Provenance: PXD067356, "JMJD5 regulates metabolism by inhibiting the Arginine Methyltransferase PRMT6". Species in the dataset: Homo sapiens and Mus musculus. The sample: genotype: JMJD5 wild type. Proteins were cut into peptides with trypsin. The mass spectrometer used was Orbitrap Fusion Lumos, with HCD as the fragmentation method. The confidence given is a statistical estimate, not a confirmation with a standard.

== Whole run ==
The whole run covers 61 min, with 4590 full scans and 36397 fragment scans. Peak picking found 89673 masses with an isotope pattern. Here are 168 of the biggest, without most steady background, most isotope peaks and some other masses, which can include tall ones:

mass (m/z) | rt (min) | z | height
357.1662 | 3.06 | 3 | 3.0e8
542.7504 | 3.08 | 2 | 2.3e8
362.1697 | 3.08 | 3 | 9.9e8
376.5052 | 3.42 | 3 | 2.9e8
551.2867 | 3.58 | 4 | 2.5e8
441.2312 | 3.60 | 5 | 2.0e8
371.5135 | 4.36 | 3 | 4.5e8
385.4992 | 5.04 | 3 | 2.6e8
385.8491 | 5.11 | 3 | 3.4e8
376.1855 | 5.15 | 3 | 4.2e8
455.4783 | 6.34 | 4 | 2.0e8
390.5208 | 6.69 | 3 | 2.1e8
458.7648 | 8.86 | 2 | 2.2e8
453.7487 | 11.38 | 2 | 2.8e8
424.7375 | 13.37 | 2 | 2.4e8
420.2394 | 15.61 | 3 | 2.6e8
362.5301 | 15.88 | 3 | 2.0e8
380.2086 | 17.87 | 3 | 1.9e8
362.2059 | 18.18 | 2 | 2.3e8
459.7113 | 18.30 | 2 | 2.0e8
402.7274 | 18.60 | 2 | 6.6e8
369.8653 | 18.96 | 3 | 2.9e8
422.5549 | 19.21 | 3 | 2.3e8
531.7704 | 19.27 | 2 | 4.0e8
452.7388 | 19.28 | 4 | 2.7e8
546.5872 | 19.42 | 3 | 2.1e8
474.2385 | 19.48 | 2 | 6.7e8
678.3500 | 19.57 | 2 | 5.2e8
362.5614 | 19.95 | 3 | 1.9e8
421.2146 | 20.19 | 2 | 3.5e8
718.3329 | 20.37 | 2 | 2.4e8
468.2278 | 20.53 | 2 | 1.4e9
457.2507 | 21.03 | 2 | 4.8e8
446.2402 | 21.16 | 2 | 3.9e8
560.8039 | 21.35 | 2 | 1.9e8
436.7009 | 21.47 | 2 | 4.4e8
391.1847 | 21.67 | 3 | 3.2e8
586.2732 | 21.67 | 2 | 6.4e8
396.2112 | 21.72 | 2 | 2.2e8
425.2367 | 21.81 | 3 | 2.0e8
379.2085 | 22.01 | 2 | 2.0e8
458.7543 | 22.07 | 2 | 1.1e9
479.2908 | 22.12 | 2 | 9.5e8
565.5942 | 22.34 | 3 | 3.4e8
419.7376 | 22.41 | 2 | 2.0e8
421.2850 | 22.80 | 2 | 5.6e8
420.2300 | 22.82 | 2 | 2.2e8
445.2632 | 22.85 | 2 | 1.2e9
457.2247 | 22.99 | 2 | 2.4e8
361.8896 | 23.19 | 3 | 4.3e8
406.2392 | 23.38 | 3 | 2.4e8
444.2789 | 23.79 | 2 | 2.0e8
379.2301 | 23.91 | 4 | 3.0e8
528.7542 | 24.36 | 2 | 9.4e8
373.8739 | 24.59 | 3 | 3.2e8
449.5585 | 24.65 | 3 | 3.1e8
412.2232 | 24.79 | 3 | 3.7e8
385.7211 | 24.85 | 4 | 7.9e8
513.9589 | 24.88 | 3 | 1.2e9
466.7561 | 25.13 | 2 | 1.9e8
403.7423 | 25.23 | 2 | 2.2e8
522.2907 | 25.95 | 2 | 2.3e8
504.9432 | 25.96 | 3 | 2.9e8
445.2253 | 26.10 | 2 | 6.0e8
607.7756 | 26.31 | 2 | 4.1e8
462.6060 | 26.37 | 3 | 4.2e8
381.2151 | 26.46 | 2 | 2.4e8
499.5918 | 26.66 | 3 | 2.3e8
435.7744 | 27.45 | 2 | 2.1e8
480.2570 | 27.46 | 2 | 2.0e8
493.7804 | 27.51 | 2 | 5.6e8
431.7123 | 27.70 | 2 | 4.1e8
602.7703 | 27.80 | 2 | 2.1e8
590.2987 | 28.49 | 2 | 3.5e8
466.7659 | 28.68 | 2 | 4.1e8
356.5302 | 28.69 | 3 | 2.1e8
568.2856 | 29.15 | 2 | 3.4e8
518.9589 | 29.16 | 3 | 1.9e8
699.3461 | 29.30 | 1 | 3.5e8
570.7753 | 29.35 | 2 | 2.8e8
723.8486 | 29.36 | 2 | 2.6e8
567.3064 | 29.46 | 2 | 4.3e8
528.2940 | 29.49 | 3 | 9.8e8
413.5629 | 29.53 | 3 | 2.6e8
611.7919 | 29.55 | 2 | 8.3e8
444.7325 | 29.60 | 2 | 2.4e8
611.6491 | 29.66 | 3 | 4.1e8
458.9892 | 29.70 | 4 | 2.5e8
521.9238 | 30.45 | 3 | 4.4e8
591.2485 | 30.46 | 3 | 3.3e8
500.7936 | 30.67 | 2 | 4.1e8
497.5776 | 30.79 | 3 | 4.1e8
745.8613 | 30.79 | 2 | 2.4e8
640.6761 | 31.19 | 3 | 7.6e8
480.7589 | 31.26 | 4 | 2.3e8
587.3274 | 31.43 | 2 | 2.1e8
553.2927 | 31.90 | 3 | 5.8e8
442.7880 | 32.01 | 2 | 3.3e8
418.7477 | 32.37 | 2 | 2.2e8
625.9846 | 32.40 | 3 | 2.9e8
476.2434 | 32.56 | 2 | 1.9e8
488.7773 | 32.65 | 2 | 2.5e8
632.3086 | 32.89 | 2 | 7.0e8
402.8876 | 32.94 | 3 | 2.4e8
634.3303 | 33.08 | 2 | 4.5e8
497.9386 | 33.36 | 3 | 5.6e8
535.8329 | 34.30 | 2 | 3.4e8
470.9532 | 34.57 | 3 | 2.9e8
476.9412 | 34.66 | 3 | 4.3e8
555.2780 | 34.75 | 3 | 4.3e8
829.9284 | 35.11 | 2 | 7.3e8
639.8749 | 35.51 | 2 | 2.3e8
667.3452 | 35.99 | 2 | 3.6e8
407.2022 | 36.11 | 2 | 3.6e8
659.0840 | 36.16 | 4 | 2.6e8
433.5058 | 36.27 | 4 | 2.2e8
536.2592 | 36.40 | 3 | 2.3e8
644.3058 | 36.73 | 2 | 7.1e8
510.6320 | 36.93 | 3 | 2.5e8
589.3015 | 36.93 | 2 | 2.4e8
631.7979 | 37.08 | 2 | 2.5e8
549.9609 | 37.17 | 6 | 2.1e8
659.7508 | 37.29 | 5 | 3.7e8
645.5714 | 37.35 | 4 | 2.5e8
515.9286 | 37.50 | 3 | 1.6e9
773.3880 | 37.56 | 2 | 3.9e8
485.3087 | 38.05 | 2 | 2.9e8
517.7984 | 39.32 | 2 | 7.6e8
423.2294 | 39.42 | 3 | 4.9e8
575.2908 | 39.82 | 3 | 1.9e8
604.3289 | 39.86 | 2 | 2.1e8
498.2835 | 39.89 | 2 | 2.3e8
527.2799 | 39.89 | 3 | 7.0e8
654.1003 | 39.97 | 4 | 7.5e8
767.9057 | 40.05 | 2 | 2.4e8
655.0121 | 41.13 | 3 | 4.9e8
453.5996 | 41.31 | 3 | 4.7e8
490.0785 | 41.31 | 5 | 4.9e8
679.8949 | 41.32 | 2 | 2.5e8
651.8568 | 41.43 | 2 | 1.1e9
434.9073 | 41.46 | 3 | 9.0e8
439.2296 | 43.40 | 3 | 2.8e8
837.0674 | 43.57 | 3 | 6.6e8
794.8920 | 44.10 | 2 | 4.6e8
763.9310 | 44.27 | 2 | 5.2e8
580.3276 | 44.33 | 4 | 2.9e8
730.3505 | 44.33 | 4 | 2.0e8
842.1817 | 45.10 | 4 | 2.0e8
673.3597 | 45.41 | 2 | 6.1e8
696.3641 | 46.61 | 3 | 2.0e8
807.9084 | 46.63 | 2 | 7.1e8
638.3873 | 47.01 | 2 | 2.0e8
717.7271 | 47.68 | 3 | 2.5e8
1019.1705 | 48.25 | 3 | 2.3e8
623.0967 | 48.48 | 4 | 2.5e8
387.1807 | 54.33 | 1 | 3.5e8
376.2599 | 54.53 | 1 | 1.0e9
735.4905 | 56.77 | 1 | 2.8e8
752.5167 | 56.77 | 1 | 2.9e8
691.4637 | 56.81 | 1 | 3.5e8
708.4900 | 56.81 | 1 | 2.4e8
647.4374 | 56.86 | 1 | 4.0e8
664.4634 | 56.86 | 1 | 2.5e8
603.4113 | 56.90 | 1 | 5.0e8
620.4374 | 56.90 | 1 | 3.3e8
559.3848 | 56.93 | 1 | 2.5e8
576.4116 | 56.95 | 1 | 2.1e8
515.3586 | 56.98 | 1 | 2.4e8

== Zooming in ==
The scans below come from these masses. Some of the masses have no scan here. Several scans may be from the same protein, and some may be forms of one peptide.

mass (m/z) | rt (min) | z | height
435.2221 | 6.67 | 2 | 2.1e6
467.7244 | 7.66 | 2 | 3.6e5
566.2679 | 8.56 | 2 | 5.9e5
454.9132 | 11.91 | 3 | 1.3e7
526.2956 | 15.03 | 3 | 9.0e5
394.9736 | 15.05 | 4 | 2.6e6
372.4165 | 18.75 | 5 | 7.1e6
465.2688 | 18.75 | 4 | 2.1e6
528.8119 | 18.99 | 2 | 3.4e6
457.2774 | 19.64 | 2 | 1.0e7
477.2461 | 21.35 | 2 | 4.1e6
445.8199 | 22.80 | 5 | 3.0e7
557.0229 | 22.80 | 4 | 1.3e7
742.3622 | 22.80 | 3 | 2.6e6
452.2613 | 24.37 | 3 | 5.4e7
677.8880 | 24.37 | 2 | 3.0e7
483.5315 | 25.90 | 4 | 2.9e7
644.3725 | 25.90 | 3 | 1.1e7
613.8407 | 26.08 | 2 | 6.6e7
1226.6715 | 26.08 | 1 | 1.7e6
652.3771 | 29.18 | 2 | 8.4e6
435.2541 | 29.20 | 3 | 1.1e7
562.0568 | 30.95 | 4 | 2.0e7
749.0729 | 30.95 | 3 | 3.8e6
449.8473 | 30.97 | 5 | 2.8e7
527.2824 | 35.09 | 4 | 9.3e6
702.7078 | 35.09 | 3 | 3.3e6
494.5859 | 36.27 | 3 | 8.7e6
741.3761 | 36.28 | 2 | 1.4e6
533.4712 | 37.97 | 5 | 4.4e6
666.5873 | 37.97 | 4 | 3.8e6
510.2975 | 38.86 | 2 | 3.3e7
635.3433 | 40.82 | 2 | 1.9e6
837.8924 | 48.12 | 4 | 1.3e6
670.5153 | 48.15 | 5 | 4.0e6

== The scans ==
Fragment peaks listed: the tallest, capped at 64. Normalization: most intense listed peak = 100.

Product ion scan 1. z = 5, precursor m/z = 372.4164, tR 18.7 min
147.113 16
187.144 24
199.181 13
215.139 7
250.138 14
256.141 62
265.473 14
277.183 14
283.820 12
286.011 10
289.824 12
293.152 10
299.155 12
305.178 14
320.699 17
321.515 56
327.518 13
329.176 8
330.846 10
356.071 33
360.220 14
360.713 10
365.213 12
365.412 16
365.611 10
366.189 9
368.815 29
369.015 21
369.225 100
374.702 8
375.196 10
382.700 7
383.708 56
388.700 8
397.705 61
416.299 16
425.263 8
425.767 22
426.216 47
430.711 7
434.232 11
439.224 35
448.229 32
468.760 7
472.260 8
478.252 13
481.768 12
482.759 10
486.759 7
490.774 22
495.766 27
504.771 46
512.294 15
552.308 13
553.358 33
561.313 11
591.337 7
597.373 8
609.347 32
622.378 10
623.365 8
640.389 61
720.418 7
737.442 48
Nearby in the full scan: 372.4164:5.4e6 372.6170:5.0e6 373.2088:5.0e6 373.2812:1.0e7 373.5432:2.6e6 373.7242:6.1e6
Assignments:
| m/z | ion |
|---|---|
| 147.11 | y1 |
| 416.30 | y3 |
| 553.36 | y4 |
| 277.18 | y4++ |
| 640.39 | y5 |
| 320.70 | y5++ |
| 737.44 | y6 |
| 369.23 | y6++ |
| 425.77 | y7++ |
| 250.14 | b4++ |
| 329.18 | b6++ |
| 397.71 | b7++ |
| 265.47 | b7+++ |
| 448.23 | b8++ |
| 299.16 | b8+++ |
| 504.77 | b9++ |
| 561.31 | b10++ |
| 622.38 | y5-H2O |
| 623.37 | y5-NH3 |
| 720.42 | y6-NH3 |
| 360.22 | y6-H2O++ |
| 360.71 | y6-NH3++ |
| 388.70 | b7-H2O++ |
| 439.22 | b8-H2O++ |
| 495.77 | b9-H2O++ |
| 368.82 | precursor-H2O^5 |
| 369.02 | precursor-NH3^5 |
| 187.14 | int. TL-CO |
| 215.14 | int. TL |
| 478.25 | int. PSHR |
| 591.34 | int. PSHRL |
Putative peptide: EGRRASHTLLPSHRLK
Match probability: 99%
Alternatives: none

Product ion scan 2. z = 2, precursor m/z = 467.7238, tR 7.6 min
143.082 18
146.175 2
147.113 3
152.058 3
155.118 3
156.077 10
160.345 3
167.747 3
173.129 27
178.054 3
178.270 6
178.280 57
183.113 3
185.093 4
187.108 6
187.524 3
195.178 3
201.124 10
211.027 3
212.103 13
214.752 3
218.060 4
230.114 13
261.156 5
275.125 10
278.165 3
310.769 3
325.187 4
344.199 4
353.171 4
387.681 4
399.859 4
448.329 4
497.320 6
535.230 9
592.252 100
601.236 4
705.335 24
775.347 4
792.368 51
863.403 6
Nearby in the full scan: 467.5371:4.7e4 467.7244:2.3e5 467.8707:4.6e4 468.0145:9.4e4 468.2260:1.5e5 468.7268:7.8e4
Assignments:
| m/z | ion |
|---|---|
| 147.11 | y1 |
| 261.16 | y2 |
| 535.23 | y4 |
| 592.25 | y5 |
| 705.34 | y6 |
| 353.17 | y6++ |
| 792.37 | y7 |
| 863.40 | y8 |
| 143.08 | b2 |
| 230.11 | b3 |
| 775.35 | y7-NH3 |
| 387.68 | y7-H2O++ |
| 212.10 | b3-H2O |
| 325.19 | b4-H2O |
| 173.13 | int. SL-CO |
| 183.11 | int. SL-H2O |
| 201.12 | int. SL |
| 218.06 | int. GC[Carbamidomethyl] |
Putative peptide: AASLGC[Carbamidomethyl]NNK
Match probability: 99%
Alternatives: none

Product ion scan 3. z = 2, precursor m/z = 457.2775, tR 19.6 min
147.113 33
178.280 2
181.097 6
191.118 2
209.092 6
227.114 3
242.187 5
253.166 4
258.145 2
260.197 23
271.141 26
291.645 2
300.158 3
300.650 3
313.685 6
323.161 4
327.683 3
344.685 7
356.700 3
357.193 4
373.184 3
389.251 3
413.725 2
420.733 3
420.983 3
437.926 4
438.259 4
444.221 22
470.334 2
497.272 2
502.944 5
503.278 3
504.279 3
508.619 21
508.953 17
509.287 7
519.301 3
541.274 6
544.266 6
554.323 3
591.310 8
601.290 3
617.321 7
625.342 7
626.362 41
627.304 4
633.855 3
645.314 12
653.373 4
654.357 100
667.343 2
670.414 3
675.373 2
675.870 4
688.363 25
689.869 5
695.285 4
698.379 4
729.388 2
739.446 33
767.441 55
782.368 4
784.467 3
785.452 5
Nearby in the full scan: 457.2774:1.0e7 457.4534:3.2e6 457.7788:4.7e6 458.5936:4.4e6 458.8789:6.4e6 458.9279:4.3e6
Assignments:
| m/z | ion |
|---|---|
| 147.11 | y1 |
| 260.20 | y2 |
| 470.33 | y4 |
| 670.41 | y6 |
| 373.18 | b3 |
| 444.22 | b4 |
| 541.27 | b5 |
| 271.14 | b5++ |
| 654.36 | b6 |
| 327.68 | b6++ |
| 767.44 | b7 |
| 242.19 | y2-H2O |
| 227.11 | b2-NH3 |
| 626.36 | a6 |
| 739.45 | a7 |
Putative peptide: SREAPILK
Match probability: 99%
Alternatives: none
Probable co-eluting peptide: EPPSDLTR, 2+, precursor 457.73. Ions: y3 389.25, y4 504.28, y5 591.31, y6 688.36

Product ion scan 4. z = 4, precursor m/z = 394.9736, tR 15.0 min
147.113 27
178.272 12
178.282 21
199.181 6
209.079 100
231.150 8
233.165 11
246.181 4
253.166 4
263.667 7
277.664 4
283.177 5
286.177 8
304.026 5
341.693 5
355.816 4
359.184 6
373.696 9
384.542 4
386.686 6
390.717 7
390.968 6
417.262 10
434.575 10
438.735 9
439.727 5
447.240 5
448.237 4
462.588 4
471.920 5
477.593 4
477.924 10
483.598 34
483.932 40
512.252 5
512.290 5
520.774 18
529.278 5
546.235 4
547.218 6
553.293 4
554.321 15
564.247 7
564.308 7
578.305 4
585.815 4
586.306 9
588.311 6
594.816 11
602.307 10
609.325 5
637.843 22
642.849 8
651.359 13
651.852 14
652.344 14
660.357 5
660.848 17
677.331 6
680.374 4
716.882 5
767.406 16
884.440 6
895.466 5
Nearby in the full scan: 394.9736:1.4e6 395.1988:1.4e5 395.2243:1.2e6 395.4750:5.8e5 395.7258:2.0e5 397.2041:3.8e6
Assignments:
| m/z | ion |
|---|---|
| 147.11 | y1 |
| 246.18 | y2 |
| 283.18 | y4++ |
| 680.37 | y5 |
| 767.41 | y6 |
| 895.47 | y7 |
| 448.24 | y7++ |
| 594.82 | y9++ |
| 651.36 | y10++ |
| 434.58 | y10+++ |
| 483.60 | y11+++ |
| 477.59 | b11+++ |
| 439.73 | y7-NH3++ |
| 585.82 | y9-H2O++ |
| 586.31 | y9-NH3++ |
| 642.85 | y10-NH3++ |
| 390.72 | precursor-NH3++++ |
| 417.26 | int. FIR |
| 554.32 | int. FIRH |
| 390.97 | precursor-NH3++++ iso1 |
| 483.93 | y11+++ iso1 |
Putative peptide: KFIRHQSDRYVK
Match probability: 99%
Alternatives: none

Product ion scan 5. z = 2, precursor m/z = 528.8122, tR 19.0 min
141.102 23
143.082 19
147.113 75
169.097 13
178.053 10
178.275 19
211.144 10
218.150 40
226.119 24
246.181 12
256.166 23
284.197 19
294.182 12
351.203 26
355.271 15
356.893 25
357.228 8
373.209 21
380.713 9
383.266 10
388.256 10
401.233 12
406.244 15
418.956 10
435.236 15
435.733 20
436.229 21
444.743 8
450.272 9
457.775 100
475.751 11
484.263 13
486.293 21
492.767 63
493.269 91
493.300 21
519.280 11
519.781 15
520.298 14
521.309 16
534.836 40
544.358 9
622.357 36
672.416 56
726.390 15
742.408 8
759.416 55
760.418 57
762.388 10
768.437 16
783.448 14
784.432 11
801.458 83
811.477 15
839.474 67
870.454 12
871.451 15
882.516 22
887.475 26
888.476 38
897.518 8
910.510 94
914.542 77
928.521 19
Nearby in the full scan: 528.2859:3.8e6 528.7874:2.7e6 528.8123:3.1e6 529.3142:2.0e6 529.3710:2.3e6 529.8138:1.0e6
Assignments:
| m/z | ion |
|---|---|
| 147.11 | y1 |
| 218.15 | y2 |
| 388.26 | y4 |
| 544.36 | y5 |
| 672.42 | y6 |
| 801.46 | y7 |
| 401.23 | y7++ |
| 914.54 | y8 |
| 457.78 | y8++ |
| 143.08 | b2 |
| 256.17 | b3 |
| 726.39 | b7 |
| 839.47 | b8 |
| 910.51 | b9 |
| 783.45 | y7-H2O |
| 784.43 | y7-NH3 |
| 897.52 | y8-NH3 |
| 811.48 | a8 |
| 882.52 | a9 |
| 520.30 | precursor-NH3++ |
Putative peptide: AALEQRGLAK
Match probability: 99%
Alternatives: none

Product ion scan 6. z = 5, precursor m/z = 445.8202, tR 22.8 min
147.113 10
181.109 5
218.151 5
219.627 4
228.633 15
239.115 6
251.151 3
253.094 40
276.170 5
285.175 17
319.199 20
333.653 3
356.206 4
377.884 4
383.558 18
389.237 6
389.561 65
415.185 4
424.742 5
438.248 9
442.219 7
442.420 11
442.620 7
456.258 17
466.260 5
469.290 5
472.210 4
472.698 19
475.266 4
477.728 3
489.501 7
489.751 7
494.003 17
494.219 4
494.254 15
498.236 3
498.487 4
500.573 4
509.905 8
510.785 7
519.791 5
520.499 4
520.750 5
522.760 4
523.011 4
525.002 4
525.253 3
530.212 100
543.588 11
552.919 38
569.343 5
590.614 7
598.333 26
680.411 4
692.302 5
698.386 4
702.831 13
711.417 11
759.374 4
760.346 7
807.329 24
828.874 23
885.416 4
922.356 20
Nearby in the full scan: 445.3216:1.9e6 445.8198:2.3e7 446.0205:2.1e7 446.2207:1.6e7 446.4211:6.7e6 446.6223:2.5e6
Assignments:
| m/z | ion |
|---|---|
| 147.11 | y1 |
| 218.15 | y2 |
| 319.20 | y3 |
| 456.26 | y4 |
| 228.63 | y4++ |
| 569.34 | y5 |
| 285.18 | y5++ |
| 698.39 | y6 |
| 389.56 | y10+++ |
| 253.09 | b2 |
| 333.65 | b5++ |
| 415.19 | b6++ |
| 472.70 | b7++ |
| 530.21 | b8++ |
| 472.21 | b11+++ |
| 509.91 | b12+++ |
| 828.87 | b13++ |
| 552.92 | b13+++ |
| 885.42 | b14++ |
| 590.61 | b14+++ |
| 438.25 | y4-H2O |
| 219.63 | y4-H2O++ |
| 276.17 | y5-H2O++ |
| 442.22 | precursor-H2O^5 |
| 442.42 | precursor-NH3^5 |
| 239.12 | int. HT |
| 251.15 | int. IH |
| 356.21 | int. QRA |
| 469.29 | int. QRAL |
| 442.62 | precursor-NH3^5 iso1 |
Putative peptide: HDQREYDDQRALEIHTAK
Match probability: 99%
Alternatives: none

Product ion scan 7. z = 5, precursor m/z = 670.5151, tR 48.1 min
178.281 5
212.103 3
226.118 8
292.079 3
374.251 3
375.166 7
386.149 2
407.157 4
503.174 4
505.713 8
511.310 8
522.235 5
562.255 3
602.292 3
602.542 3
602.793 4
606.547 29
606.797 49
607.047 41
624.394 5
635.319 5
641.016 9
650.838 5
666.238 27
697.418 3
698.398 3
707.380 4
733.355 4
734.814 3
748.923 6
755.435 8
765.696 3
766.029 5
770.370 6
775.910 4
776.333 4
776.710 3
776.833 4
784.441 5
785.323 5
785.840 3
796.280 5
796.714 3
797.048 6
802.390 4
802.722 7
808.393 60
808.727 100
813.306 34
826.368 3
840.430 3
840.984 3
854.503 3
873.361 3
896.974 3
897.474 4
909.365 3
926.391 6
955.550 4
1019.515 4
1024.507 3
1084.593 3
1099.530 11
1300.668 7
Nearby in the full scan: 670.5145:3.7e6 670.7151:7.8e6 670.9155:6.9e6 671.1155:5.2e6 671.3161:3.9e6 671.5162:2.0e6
Assignments:
| m/z | ion |
|---|---|
| 374.25 | y3 |
| 511.31 | y4 |
| 624.39 | y5 |
| 755.44 | y6 |
| 854.50 | y7 |
| 955.55 | y8 |
| 1084.59 | y9 |
| 1300.67 | y11 |
| 650.84 | y11++ |
| 707.38 | y12++ |
| 775.91 | y13++ |
| 840.43 | y14++ |
| 896.97 | y15++ |
| 1019.52 | y17++ |
| 1099.53 | y18++ |
| 733.36 | y18+++ |
| 808.39 | y20+++ |
| 292.08 | b2 |
| 503.17 | b4 |
| 666.24 | b5 |
| 813.31 | b6 |
| 926.39 | b7 |
| 796.28 | b6-NH3 |
| 909.37 | b7-NH3 |
| 375.17 | int. PNY |
| 386.15 | int. PQC[Carbamidomethyl] |
| 522.24 | int. PNYF |
| 635.32 | int. PNYFI |
| 808.73 | y20+++ iso1 |
| 897.47 | y15++ iso1 |
Putative peptide: MC[Carbamidomethyl]PNYFIPQC[Carbamidomethyl]NMLEHLSEETVMLHARK
Match probability: 99%
Alternatives: none

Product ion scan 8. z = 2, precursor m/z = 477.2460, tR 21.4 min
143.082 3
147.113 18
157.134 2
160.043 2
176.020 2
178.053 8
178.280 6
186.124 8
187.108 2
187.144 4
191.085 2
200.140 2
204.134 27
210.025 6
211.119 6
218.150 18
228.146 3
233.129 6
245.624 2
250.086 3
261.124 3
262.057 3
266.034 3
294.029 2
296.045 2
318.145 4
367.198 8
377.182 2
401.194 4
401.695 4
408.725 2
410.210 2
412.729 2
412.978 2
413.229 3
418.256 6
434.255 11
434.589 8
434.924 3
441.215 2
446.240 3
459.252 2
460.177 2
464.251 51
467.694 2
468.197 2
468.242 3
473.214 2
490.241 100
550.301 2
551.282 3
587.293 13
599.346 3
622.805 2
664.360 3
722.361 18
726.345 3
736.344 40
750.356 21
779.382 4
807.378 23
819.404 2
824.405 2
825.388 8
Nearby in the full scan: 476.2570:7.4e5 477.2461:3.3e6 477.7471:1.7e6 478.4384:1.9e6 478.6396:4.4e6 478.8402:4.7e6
Assignments:
| m/z | ion |
|---|---|
| 147.11 | y1 |
| 204.13 | y2 |
| 367.20 | y3 |
| 464.25 | y4 |
| 726.35 | y6 |
| 228.15 | b2 |
| 490.24 | b4 |
| 245.62 | b4++ |
| 587.29 | b5 |
| 750.36 | b6 |
| 807.38 | b7 |
| 186.12 | y2-H2O |
| 187.11 | y2-NH3 |
| 446.24 | y4-H2O |
| 211.12 | b2-NH3 |
| 473.21 | b4-NH3 |
| 722.36 | a6 |
| 779.38 | a7 |
| 468.24 | precursor-H2O++ |
| 233.13 | int. PY-CO |
| 261.12 | int. PY |
| 318.15 | int. PYG |
Putative peptide: ARFDPYGK
Match probability: 99%
Alternatives: none

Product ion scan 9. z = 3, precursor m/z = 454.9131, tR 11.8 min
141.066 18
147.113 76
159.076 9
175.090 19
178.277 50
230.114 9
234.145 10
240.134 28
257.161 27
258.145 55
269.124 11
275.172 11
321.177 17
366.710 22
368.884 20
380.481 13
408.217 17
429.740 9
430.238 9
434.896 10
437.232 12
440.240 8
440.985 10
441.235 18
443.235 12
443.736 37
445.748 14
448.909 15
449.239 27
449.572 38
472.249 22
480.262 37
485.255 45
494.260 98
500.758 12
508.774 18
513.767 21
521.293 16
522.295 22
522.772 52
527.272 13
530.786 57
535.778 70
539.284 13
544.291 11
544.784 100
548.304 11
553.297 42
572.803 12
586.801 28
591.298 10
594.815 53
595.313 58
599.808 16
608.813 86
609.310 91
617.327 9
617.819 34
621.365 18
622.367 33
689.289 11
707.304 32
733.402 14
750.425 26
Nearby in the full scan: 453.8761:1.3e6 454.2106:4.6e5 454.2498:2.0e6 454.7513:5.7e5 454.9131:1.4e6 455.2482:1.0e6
Assignments:
| m/z | ion |
|---|---|
| 147.11 | y1 |
| 275.17 | y2 |
| 548.30 | y5 |
| 408.22 | b7++ |
| 443.74 | b8++ |
| 494.26 | b9++ |
| 544.78 | b10++ |
| 608.81 | b11++ |
| 257.16 | y2-H2O |
| 258.15 | y2-NH3 |
| 594.82 | y11-H2O++ |
| 539.28 | b4-NH3 |
| 485.26 | b9-H2O++ |
| 535.78 | b10-H2O++ |
| 599.81 | b11-H2O++ |
| 448.91 | precursor-H2O+++ |
| 449.24 | precursor-NH3+++ |
| 141.07 | int. AS-H2O |
| 159.08 | int. AS |
| 230.11 | int. TQ |
| 449.57 | precursor-NH3+++ iso1 |
| 595.31 | y11-H2O++ iso1 |
| 609.31 | b11++ iso1 |
Putative peptide: RRWGASTATTQK
Match probability: 90%
Alternatives: none

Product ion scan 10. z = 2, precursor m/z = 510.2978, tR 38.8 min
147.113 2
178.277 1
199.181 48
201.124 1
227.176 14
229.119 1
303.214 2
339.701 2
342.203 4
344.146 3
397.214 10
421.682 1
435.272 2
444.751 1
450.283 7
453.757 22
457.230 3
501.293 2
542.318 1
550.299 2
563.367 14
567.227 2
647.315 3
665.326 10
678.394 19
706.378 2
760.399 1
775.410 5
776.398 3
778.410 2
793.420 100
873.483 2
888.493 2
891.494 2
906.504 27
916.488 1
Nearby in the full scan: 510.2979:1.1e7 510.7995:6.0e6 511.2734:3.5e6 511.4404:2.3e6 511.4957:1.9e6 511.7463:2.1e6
Assignments:
| m/z | ion |
|---|---|
| 147.11 | y1 |
| 303.21 | y2 |
| 450.28 | y3 |
| 563.37 | y4 |
| 678.39 | y5 |
| 339.70 | y5++ |
| 793.42 | y6 |
| 397.21 | y6++ |
| 906.50 | y7 |
| 453.76 | y7++ |
| 227.18 | b2 |
| 342.20 | b3 |
| 457.23 | b4 |
| 873.48 | b7 |
| 775.41 | y6-H2O |
| 776.40 | y6-NH3 |
| 888.49 | y7-H2O |
| 444.75 | y7-H2O++ |
| 199.18 | a2 |
| 501.29 | precursor-H2O++ |
| 201.12 | int. LD-CO |
| 229.12 | int. LD |
| 344.15 | int. LDD |
Putative peptide: LLDDLFRK
Match probability: 99%
Alternatives: none

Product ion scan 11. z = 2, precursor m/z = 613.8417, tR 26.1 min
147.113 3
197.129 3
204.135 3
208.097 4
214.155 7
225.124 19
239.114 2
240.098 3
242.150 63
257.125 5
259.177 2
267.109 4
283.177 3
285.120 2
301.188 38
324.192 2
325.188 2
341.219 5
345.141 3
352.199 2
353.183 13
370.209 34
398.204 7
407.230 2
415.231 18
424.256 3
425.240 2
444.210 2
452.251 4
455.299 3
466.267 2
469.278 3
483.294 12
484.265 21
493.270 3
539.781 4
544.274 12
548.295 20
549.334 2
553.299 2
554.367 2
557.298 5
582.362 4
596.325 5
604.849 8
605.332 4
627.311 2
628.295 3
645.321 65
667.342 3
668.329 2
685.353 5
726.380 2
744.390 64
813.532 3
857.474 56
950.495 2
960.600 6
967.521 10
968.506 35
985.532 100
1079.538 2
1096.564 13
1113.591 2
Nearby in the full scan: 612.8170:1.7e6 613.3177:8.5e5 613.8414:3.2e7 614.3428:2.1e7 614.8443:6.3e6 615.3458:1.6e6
Assignments:
| m/z | ion |
|---|---|
| 147.11 | y1 |
| 204.14 | y2 |
| 301.19 | y3 |
| 415.23 | y4 |
| 544.27 | y5 |
| 645.32 | y6 |
| 744.39 | y7 |
| 857.47 | y8 |
| 985.53 | y9 |
| 493.27 | y9++ |
| 1113.59 | y10 |
| 557.30 | y10++ |
| 242.15 | b2 |
| 370.21 | b3 |
| 483.29 | b4 |
| 582.36 | b5 |
| 283.18 | y3-H2O |
| 398.20 | y4-NH3 |
| 627.31 | y6-H2O |
| 628.30 | y6-NH3 |
| 726.38 | y7-H2O |
| 967.52 | y9-H2O |
| 968.51 | y9-NH3 |
| 484.27 | y9-H2O++ |
| 1096.56 | y10-NH3 |
| 548.30 | y10-H2O++ |
| 225.12 | b2-NH3 |
| 352.20 | b3-H2O |
| 353.18 | b3-NH3 |
| 466.27 | b4-NH3 |
| 214.16 | a2 |
| 455.30 | a4 |
| 554.37 | a5 |
| 605.33 | precursor-NH3++ |
| 257.13 | int. QQ |
| 341.22 | int. QLV |
| 345.14 | int. TEN |
| 444.21 | int. VTEN |
| 469.28 | int. QQLV |
Putative peptide: LQQLVTENPGK
Match probability: 99%
Alternatives: none

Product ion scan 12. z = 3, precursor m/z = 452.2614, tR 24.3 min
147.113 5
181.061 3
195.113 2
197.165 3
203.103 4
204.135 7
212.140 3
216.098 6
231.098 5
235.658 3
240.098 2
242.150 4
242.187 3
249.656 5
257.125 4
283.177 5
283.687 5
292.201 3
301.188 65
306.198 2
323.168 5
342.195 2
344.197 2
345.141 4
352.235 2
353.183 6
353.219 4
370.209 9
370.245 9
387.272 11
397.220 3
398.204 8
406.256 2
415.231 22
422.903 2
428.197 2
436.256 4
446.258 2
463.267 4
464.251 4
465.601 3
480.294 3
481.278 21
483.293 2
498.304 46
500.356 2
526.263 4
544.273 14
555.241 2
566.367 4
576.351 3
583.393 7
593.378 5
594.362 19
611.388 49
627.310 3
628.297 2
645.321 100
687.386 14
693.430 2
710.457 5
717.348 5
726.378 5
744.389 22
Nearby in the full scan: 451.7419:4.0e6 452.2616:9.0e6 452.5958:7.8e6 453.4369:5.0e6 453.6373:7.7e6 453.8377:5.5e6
Compared with scan 11, this peptide measures about 128.09 Da heavier. The peaks in common include scan 11's y1, y2, y3, y4, y5, y6 and y7. Shifted by that mass: scan 11's b2 to 370.25 (b3 here), b3 to 498.30 (b4 here), b4 to 611.39 (b5 here), b5 to 710.46 (b6 here).
Assignments:
| m/z | ion |
|---|---|
| 147.11 | y1 |
| 204.14 | y2 |
| 301.19 | y3 |
| 415.23 | y4 |
| 544.27 | y5 |
| 645.32 | y6 |
| 323.17 | y6++ |
| 744.39 | y7 |
| 242.19 | b2 |
| 370.25 | b3 |
| 498.30 | b4 |
| 249.66 | b4++ |
| 611.39 | b5 |
| 306.20 | b5++ |
| 710.46 | b6 |
| 406.26 | b7++ |
| 283.18 | y3-H2O |
| 397.22 | y4-H2O |
| 398.20 | y4-NH3 |
| 526.26 | y5-H2O |
| 627.31 | y6-H2O |
| 628.30 | y6-NH3 |
| 726.38 | y7-H2O |
| 352.24 | b3-H2O |
| 353.22 | b3-NH3 |
| 480.29 | b4-H2O |
| 481.28 | b4-NH3 |
| 593.38 | b5-H2O |
| 594.36 | b5-NH3 |
| 693.43 | b6-NH3 |
| 583.39 | a5 |
| 446.26 | precursor-H2O+++ |
| 203.10 | int. TE-CO |
| 231.10 | int. TE |
| 242.15 | int. LQ |
| 257.13 | int. QQ |
| 345.14 | int. TEN |
| 370.21 | int. LQQ |
| 483.29 | int. LQQL |
Putative peptide: KLQQLVTENPGK
Match probability: 99%
Alternatives: none

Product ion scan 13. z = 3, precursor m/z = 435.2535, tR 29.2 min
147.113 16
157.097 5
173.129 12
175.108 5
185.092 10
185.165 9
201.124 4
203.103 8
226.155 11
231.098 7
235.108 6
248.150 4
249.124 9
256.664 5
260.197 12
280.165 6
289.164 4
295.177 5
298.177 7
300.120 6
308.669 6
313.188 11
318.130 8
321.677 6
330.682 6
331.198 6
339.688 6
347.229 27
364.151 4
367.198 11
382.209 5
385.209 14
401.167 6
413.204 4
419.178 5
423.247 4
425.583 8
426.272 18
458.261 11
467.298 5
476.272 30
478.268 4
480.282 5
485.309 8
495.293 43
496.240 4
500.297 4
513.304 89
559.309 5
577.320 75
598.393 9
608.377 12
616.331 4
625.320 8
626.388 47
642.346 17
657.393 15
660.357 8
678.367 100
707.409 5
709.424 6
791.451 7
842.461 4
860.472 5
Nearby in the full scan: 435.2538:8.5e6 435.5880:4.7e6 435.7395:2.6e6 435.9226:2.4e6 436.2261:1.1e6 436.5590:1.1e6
Assignments:
| m/z | ion |
|---|---|
| 147.11 | y1 |
| 260.20 | y2 |
| 347.23 | y3 |
| 476.27 | y4 |
| 577.32 | y5 |
| 289.16 | y5++ |
| 678.37 | y6 |
| 339.69 | y6++ |
| 791.45 | y7 |
| 226.16 | b2 |
| 313.19 | b3 |
| 157.10 | b3++ |
| 426.27 | b4 |
| 513.30 | b5 |
| 626.39 | b6 |
| 458.26 | y4-H2O |
| 559.31 | y5-H2O |
| 660.36 | y6-H2O |
| 330.68 | y6-H2O++ |
| 860.47 | y8-H2O |
| 295.18 | b3-H2O |
| 495.29 | b5-H2O |
| 248.15 | b5-H2O++ |
| 608.38 | b6-H2O |
| 709.42 | b7-H2O |
| 485.31 | a5 |
| 598.39 | a6 |
| 173.13 | int. SI-CO |
| 175.11 | int. TT-CO |
| 185.09 | int. PS |
| 201.12 | int. SI |
| 203.10 | int. TT |
| 231.10 | int. TE |
| 280.17 | int. PSI-H2O |
| 298.18 | int. PSI |
| 300.12 | int. TES-H2O |
| 318.13 | int. TES |
| 385.21 | int. PSIS |
| 419.18 | int. TTES |
Putative peptide: KPSISITTESLK
Match probability: 99%
Alternatives: none

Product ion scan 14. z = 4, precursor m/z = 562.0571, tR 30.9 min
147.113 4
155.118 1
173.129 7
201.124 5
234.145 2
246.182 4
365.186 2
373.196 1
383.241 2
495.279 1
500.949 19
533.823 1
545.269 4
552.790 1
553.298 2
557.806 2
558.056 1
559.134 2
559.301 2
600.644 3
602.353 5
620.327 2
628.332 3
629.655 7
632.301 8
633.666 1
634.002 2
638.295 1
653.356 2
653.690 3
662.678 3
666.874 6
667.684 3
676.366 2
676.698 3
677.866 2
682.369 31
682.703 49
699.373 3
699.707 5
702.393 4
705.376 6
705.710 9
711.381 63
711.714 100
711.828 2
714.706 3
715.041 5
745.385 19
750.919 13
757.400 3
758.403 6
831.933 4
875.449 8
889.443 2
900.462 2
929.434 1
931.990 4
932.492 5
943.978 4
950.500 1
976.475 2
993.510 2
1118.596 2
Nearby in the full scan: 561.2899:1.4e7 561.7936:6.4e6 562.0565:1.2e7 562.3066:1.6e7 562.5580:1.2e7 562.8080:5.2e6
Assignments:
| m/z | ion |
|---|---|
| 147.11 | y1 |
| 246.18 | y2 |
| 383.24 | y3 |
| 533.82 | y9++ |
| 602.35 | y10++ |
| 666.87 | y11++ |
| 702.39 | y12++ |
| 750.92 | y13++ |
| 500.95 | y13+++ |
| 653.36 | y17+++ |
| 682.37 | y18+++ |
| 711.38 | y19+++ |
| 201.12 | b2 |
| 745.39 | b7 |
| 373.20 | b7++ |
| 931.99 | b17++ |
| 173.13 | a2 |
| 557.81 | precursor-NH3++++ |
| 558.06 | precursor-NH3++++ iso1 |
| 653.69 | y17+++ iso1 |
| 682.70 | y18+++ iso1 |
| 711.71 | y19+++ iso1 |
| 932.49 | b17++ iso1 |
Putative peptide: LSSVRSDPAEHLRTAIEHVK
Match probability: 99%
Alternatives: none

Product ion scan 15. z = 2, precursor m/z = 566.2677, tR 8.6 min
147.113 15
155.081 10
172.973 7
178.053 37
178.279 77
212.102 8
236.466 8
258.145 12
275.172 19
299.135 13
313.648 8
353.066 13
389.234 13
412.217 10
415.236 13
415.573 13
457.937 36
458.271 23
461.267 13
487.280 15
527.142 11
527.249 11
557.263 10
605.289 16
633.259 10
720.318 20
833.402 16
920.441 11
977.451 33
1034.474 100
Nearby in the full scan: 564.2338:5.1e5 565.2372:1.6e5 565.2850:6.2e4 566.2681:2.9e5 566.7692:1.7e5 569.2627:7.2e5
Assignments:
| m/z | ion |
|---|---|
| 147.11 | y1 |
| 275.17 | y2 |
| 605.29 | y5 |
| 720.32 | y6 |
| 833.40 | y7 |
| 920.44 | y8 |
| 977.45 | y9 |
| 1034.47 | y10 |
| 155.08 | b2 |
| 212.10 | b3 |
| 299.14 | b4 |
| 412.22 | b5 |
| 527.25 | b6 |
| 258.15 | y2-NH3 |
| 557.26 | precursor-H2O++ |
Putative peptide: PGGSLDNSEQK
Match probability: 99%
Alternatives: none

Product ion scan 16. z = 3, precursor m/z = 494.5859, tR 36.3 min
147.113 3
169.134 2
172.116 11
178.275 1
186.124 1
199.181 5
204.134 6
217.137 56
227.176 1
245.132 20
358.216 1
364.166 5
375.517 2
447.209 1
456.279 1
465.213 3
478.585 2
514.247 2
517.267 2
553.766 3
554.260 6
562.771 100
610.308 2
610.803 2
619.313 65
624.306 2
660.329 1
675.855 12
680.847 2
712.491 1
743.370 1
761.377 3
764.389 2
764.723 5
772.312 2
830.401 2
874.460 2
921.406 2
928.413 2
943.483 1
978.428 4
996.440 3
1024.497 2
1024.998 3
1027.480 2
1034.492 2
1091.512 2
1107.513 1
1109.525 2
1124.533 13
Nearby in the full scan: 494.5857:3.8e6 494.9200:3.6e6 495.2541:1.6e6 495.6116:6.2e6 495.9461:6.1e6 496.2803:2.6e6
Assignments:
| m/z | ion |
|---|---|
| 147.11 | y1 |
| 204.13 | y2 |
| 364.17 | y3 |
| 465.21 | y4 |
| 772.31 | y6 |
| 928.41 | y7 |
| 1027.48 | y8 |
| 514.25 | y8++ |
| 1124.53 | y9 |
| 562.77 | y9++ |
| 375.52 | y9+++ |
| 619.31 | y10++ |
| 675.86 | y11++ |
| 245.13 | b2 |
| 358.22 | b3 |
| 186.12 | y2-H2O |
| 1107.51 | y9-NH3 |
| 553.77 | y9-H2O++ |
| 554.26 | y9-NH3++ |
| 610.31 | y10-H2O++ |
| 610.80 | y10-NH3++ |
| 217.14 | a2 |
| 199.18 | int. II-CO |
| 227.18 | int. II |
| 660.33 | int. PVRC[Carbamidomethyl]F |
| 761.38 | int. PVRC[Carbamidomethyl]FT |
Putative peptide: MIIPVRC[Carbamidomethyl]FTC[Carbamidomethyl]GK
Match probability: 99%
Alternatives: none

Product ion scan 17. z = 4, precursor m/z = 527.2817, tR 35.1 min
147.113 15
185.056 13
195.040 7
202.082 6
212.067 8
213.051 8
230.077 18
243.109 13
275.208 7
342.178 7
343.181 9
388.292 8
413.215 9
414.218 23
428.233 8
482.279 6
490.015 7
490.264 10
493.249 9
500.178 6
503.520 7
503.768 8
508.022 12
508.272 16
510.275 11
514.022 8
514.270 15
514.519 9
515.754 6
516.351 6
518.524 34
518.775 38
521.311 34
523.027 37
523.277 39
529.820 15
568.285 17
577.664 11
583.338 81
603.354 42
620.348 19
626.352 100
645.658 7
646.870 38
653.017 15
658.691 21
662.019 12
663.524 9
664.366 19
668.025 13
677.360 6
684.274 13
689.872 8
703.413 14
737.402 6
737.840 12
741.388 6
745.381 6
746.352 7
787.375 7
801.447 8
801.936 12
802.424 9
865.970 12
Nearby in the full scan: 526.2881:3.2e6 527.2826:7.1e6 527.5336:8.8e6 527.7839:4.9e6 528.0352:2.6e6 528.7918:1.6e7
Assignments:
| m/z | ion |
|---|---|
| 147.11 | y1 |
| 275.21 | y2 |
| 388.29 | y3 |
| 516.35 | y4 |
| 529.82 | y9++ |
| 603.35 | y10++ |
| 646.87 | y11++ |
| 703.41 | y12++ |
| 521.31 | y13+++ |
| 583.34 | y14+++ |
| 626.35 | y15+++ |
| 664.37 | y16+++ |
| 230.08 | b2 |
| 746.35 | b12++ |
| 212.07 | b2-H2O |
| 213.05 | b2-NH3 |
| 684.27 | b5-NH3 |
| 737.84 | b12-NH3++ |
| 787.38 | b13-NH3++ |
| 202.08 | a2 |
| 523.03 | precursor-NH3++++ |
| 523.28 | precursor-NH3++++ iso1 |
Putative peptide: DNEWRLSFARSEVQLKK
Match probability: 99%
Alternatives: none

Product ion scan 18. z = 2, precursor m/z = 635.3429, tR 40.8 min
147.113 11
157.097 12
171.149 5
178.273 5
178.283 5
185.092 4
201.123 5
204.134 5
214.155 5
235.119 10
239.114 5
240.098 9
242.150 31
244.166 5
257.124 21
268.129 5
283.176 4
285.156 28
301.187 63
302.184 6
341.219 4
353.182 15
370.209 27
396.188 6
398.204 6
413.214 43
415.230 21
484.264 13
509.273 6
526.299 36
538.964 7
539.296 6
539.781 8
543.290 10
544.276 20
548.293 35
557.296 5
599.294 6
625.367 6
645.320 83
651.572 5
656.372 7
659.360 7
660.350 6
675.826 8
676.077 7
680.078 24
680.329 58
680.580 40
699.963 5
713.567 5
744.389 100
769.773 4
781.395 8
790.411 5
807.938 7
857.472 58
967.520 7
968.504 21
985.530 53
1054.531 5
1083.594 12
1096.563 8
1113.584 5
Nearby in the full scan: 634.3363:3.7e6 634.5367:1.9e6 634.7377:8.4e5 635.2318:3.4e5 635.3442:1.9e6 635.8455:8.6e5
Against scan 11, the neutral mass is about 43.00 Da heavier. Shared peaks include that scan's y4, y5, y6, y7, y8, y9, y10 and y10++. Moved by the same mass: that scan's b2 to 285.16, b3 to 413.21, b4 to 526.30, b5 to 625.37.
Assignments:
| m/z | ion |
|---|---|
| 147.11 | y1 |
| 204.13 | y2 |
| 301.19 | y3 |
| 415.23 | y4 |
| 544.28 | y5 |
| 645.32 | y6 |
| 744.39 | y7 |
| 857.47 | y8 |
| 985.53 | y9 |
| 1113.58 | y10 |
| 557.30 | y10++ |
| 157.10 | b1 |
| 285.16 | b2 |
| 413.21 | b3 |
| 526.30 | b4 |
| 625.37 | b5 |
| 283.18 | y3-H2O |
| 398.20 | y4-NH3 |
| 967.52 | y9-H2O |
| 968.50 | y9-NH3 |
| 484.26 | y9-H2O++ |
| 1096.56 | y10-NH3 |
| 548.29 | y10-H2O++ |
| 268.13 | b2-NH3 |
| 396.19 | b3-NH3 |
| 509.27 | b4-NH3 |
| 201.12 | int. VT |
| 214.16 | int. QL-CO |
| 242.15 | int. QL |
| 257.12 | int. QQ |
| 341.22 | int. QLV |
| 370.21 | int. QQL |
Putative peptide: [Carbamyl]-LQQLVTENPGK
Match probability: 85%
Alternatives: none

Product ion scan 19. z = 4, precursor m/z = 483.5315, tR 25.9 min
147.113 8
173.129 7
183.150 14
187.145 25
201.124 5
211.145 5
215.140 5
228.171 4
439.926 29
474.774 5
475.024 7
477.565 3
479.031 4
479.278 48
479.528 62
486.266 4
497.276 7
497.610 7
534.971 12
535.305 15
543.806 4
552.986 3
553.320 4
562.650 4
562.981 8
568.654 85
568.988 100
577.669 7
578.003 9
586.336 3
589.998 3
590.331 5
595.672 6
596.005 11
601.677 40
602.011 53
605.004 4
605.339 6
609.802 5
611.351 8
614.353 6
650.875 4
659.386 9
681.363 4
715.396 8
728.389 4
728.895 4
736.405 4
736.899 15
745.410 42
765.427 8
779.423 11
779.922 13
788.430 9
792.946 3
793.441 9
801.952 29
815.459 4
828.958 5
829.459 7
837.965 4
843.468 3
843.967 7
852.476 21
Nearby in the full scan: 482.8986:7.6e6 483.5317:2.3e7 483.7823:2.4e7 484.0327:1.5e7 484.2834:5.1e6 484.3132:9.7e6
Assignments:
| m/z | ion |
|---|---|
| 147.11 | y1 |
| 659.39 | y11++ |
| 439.93 | y11+++ |
| 745.41 | y13++ |
| 497.28 | y13+++ |
| 801.95 | y14++ |
| 534.97 | y14+++ |
| 852.48 | y15++ |
| 568.65 | y15+++ |
| 601.68 | y16+++ |
| 228.17 | b2 |
| 614.35 | b6 |
| 715.40 | b7 |
| 552.99 | b15+++ |
| 595.67 | b16+++ |
| 829.46 | y7-NH3 |
| 543.81 | y9-NH3++ |
| 650.88 | y11-NH3++ |
| 736.41 | y13-H2O++ |
| 736.90 | y13-NH3++ |
| 792.95 | y14-H2O++ |
| 793.44 | y14-NH3++ |
| 843.47 | y15-H2O++ |
| 843.97 | y15-NH3++ |
| 211.15 | b2-NH3 |
| 479.03 | precursor-H2O++++ |
| 479.28 | precursor-NH3++++ |
| 173.13 | int. VT-CO |
| 187.15 | int. TL-CO |
| 201.12 | int. VT |
| 215.14 | int. TL |
| 479.53 | precursor-NH3++++ iso1 |
| 497.61 | y13+++ iso1 |
| 535.31 | y14+++ iso1 |
| 553.32 | b15+++ iso1 |
| 568.99 | y15+++ iso1 |
| 596.01 | b16+++ iso1 |
| 602.01 | y16+++ iso1 |
Putative peptide: KVTLGDTLTRRSISQQK
Match probability: 98%
Alternatives: none

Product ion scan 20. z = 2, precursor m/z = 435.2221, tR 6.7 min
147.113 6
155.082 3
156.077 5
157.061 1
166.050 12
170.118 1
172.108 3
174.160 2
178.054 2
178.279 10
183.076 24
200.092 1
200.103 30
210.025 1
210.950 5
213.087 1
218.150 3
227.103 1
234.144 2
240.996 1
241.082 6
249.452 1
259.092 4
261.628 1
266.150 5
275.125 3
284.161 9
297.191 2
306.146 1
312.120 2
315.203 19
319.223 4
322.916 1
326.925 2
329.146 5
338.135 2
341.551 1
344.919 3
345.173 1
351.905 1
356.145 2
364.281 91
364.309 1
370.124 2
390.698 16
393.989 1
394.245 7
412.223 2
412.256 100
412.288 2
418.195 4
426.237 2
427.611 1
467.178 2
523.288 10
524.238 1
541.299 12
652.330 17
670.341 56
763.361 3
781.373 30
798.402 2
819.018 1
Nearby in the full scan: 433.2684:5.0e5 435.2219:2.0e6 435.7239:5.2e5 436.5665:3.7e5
Assignments:
| m/z | ion |
|---|---|
| 147.11 | y1 |
| 218.15 | y2 |
| 315.20 | y3 |
| 412.26 | y4 |
| 541.30 | y5 |
| 670.34 | y6 |
| 798.40 | y7 |
| 200.10 | b2 |
| 329.15 | b3 |
| 297.19 | y3-H2O |
| 394.25 | y4-H2O |
| 523.29 | y5-H2O |
| 652.33 | y6-H2O |
| 781.37 | y7-NH3 |
| 390.70 | y7-H2O++ |
| 183.08 | b2-NH3 |
| 312.12 | b3-NH3 |
| 172.11 | a2 |
| 227.10 | int. EP |
| 241.08 | int. EE-H2O |
| 259.09 | int. EE |
| 266.15 | int. PPA |
| 338.14 | int. EEP-H2O |
| 356.15 | int. EEP |
Putative peptide: AQEEPPAK
Match probability: 99%
Alternatives: none

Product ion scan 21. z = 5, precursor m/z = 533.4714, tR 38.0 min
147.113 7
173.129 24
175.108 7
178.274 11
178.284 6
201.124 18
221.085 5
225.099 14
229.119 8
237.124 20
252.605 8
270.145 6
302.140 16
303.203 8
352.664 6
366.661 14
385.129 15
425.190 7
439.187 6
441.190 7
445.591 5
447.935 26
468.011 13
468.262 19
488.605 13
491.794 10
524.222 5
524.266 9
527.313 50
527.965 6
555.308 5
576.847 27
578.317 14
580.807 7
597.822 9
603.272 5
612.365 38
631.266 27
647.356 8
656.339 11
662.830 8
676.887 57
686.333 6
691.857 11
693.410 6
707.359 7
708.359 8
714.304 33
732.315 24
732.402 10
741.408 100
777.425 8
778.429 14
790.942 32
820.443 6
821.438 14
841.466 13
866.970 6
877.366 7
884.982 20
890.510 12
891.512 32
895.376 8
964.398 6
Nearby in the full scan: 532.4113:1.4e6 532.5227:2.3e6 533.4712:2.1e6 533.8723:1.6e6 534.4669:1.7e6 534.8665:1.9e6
Assignments:
| m/z | ion |
|---|---|
| 147.11 | y1 |
| 303.20 | y3 |
| 491.79 | y9++ |
| 527.31 | y10++ |
| 576.85 | y11++ |
| 612.37 | y12++ |
| 676.89 | y13++ |
| 741.41 | y14++ |
| 790.94 | y15++ |
| 841.47 | y16++ |
| 884.98 | y17++ |
| 225.10 | b2 |
| 385.13 | b3 |
| 631.27 | b5 |
| 732.32 | b6 |
| 366.66 | b6++ |
| 895.38 | b7 |
| 732.40 | y14-H2O++ |
| 714.30 | b6-H2O |
| 877.37 | b7-H2O |
| 439.19 | b7-H2O++ |
| 964.40 | b8-H2O |
| 603.27 | a5 |
| 173.13 | int. VT-CO |
| 201.12 | int. VT |
| 229.12 | int. VE |
Putative peptide: SHC[Carbamidomethyl]FVTYSTVEEAVATRTALHGVK
Match probability: 99%
Alternatives: none

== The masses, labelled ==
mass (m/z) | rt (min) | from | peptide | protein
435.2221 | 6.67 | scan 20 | AQEEPPAK | ACIN1
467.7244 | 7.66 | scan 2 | AASLGC[Carbamidomethyl]NNK | MB21D2
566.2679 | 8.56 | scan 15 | PGGSLDNSEQK | TIMM13
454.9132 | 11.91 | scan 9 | RRWGASTATTQK | ACIN1
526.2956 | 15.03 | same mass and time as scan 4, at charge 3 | KFIRHQSDRYVK | RPL32 (or a close relative)
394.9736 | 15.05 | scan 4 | KFIRHQSDRYVK | RPL32 (or a close relative)
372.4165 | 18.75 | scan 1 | EGRRASHTLLPSHRLK | ACIN1
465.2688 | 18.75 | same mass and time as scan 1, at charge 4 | EGRRASHTLLPSHRLK | ACIN1
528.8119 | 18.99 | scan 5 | AALEQRGLAK | ACIN1
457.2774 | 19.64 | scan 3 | SREAPILK | ACIN1
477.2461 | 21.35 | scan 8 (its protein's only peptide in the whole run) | ARFDPYGK | CRIPT (rests on one peptide)
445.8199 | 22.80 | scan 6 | HDQREYDDQRALEIHTAK | MB21D2
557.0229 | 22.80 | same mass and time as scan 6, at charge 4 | HDQREYDDQRALEIHTAK | MB21D2
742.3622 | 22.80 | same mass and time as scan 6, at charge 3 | HDQREYDDQRALEIHTAK | MB21D2
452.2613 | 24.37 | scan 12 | KLQQLVTENPGK | MB21D2
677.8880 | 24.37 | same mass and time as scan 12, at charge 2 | KLQQLVTENPGK | MB21D2
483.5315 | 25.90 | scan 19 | KVTLGDTLTRRSISQQK | ACIN1
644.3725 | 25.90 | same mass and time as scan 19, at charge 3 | KVTLGDTLTRRSISQQK | ACIN1
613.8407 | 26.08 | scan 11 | LQQLVTENPGK | MB21D2
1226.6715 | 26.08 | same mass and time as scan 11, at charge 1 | LQQLVTENPGK | MB21D2
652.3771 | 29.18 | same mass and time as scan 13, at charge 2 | KPSISITTESLK | ACIN1
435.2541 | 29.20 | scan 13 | KPSISITTESLK | ACIN1
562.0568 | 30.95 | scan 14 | LSSVRSDPAEHLRTAIEHVK | MB21D2
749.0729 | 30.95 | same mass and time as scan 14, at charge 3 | LSSVRSDPAEHLRTAIEHVK | MB21D2
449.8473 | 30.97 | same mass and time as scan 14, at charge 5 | LSSVRSDPAEHLRTAIEHVK | MB21D2
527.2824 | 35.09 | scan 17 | DNEWRLSFARSEVQLKK | MB21D2
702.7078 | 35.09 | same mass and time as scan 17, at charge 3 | DNEWRLSFARSEVQLKK | MB21D2
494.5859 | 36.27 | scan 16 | MIIPVRC[Carbamidomethyl]FTC[Carbamidomethyl]GK | POLR2L
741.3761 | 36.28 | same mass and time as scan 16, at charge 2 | MIIPVRC[Carbamidomethyl]FTC[Carbamidomethyl]GK | POLR2L
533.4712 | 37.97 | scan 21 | SHC[Carbamidomethyl]FVTYSTVEEAVATRTALHGVK | ACIN1
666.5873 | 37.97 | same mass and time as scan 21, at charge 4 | SHC[Carbamidomethyl]FVTYSTVEEAVATRTALHGVK | ACIN1
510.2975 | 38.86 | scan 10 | LLDDLFRK | ACIN1
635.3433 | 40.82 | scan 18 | [Carbamyl]-LQQLVTENPGK | MB21D2
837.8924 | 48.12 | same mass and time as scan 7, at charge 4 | MC[Carbamidomethyl]PNYFIPQC[Carbamidomethyl]NMLEHLSEETVMLHARK | MB21D2
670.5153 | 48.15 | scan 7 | MC[Carbamidomethyl]PNYFIPQC[Carbamidomethyl]NMLEHLSEETVMLHARK | MB21D2

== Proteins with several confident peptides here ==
- Scans 1, 3, 5, 9, 10, 13, 19, 20 and 21: 9 peptides of Apoptotic chromatin condensation inducer in the nucleus (ACIN1, Q9UKV3). These scans cover residues 82-91, 295-302, 556-571, 849-872, 970-986, 1050-1073 and 1202-1217 of its 1341 residues.
- Scans 2, 6, 7, 11, 12, 14, 17 and 18: 7 peptides of Nucleotidyltransferase MB21D2 (MB21D2, Q8IYB1). These scans cover residues 11-19, 46-63, 284-300, 373-419 and 457-468 of its 491 residues.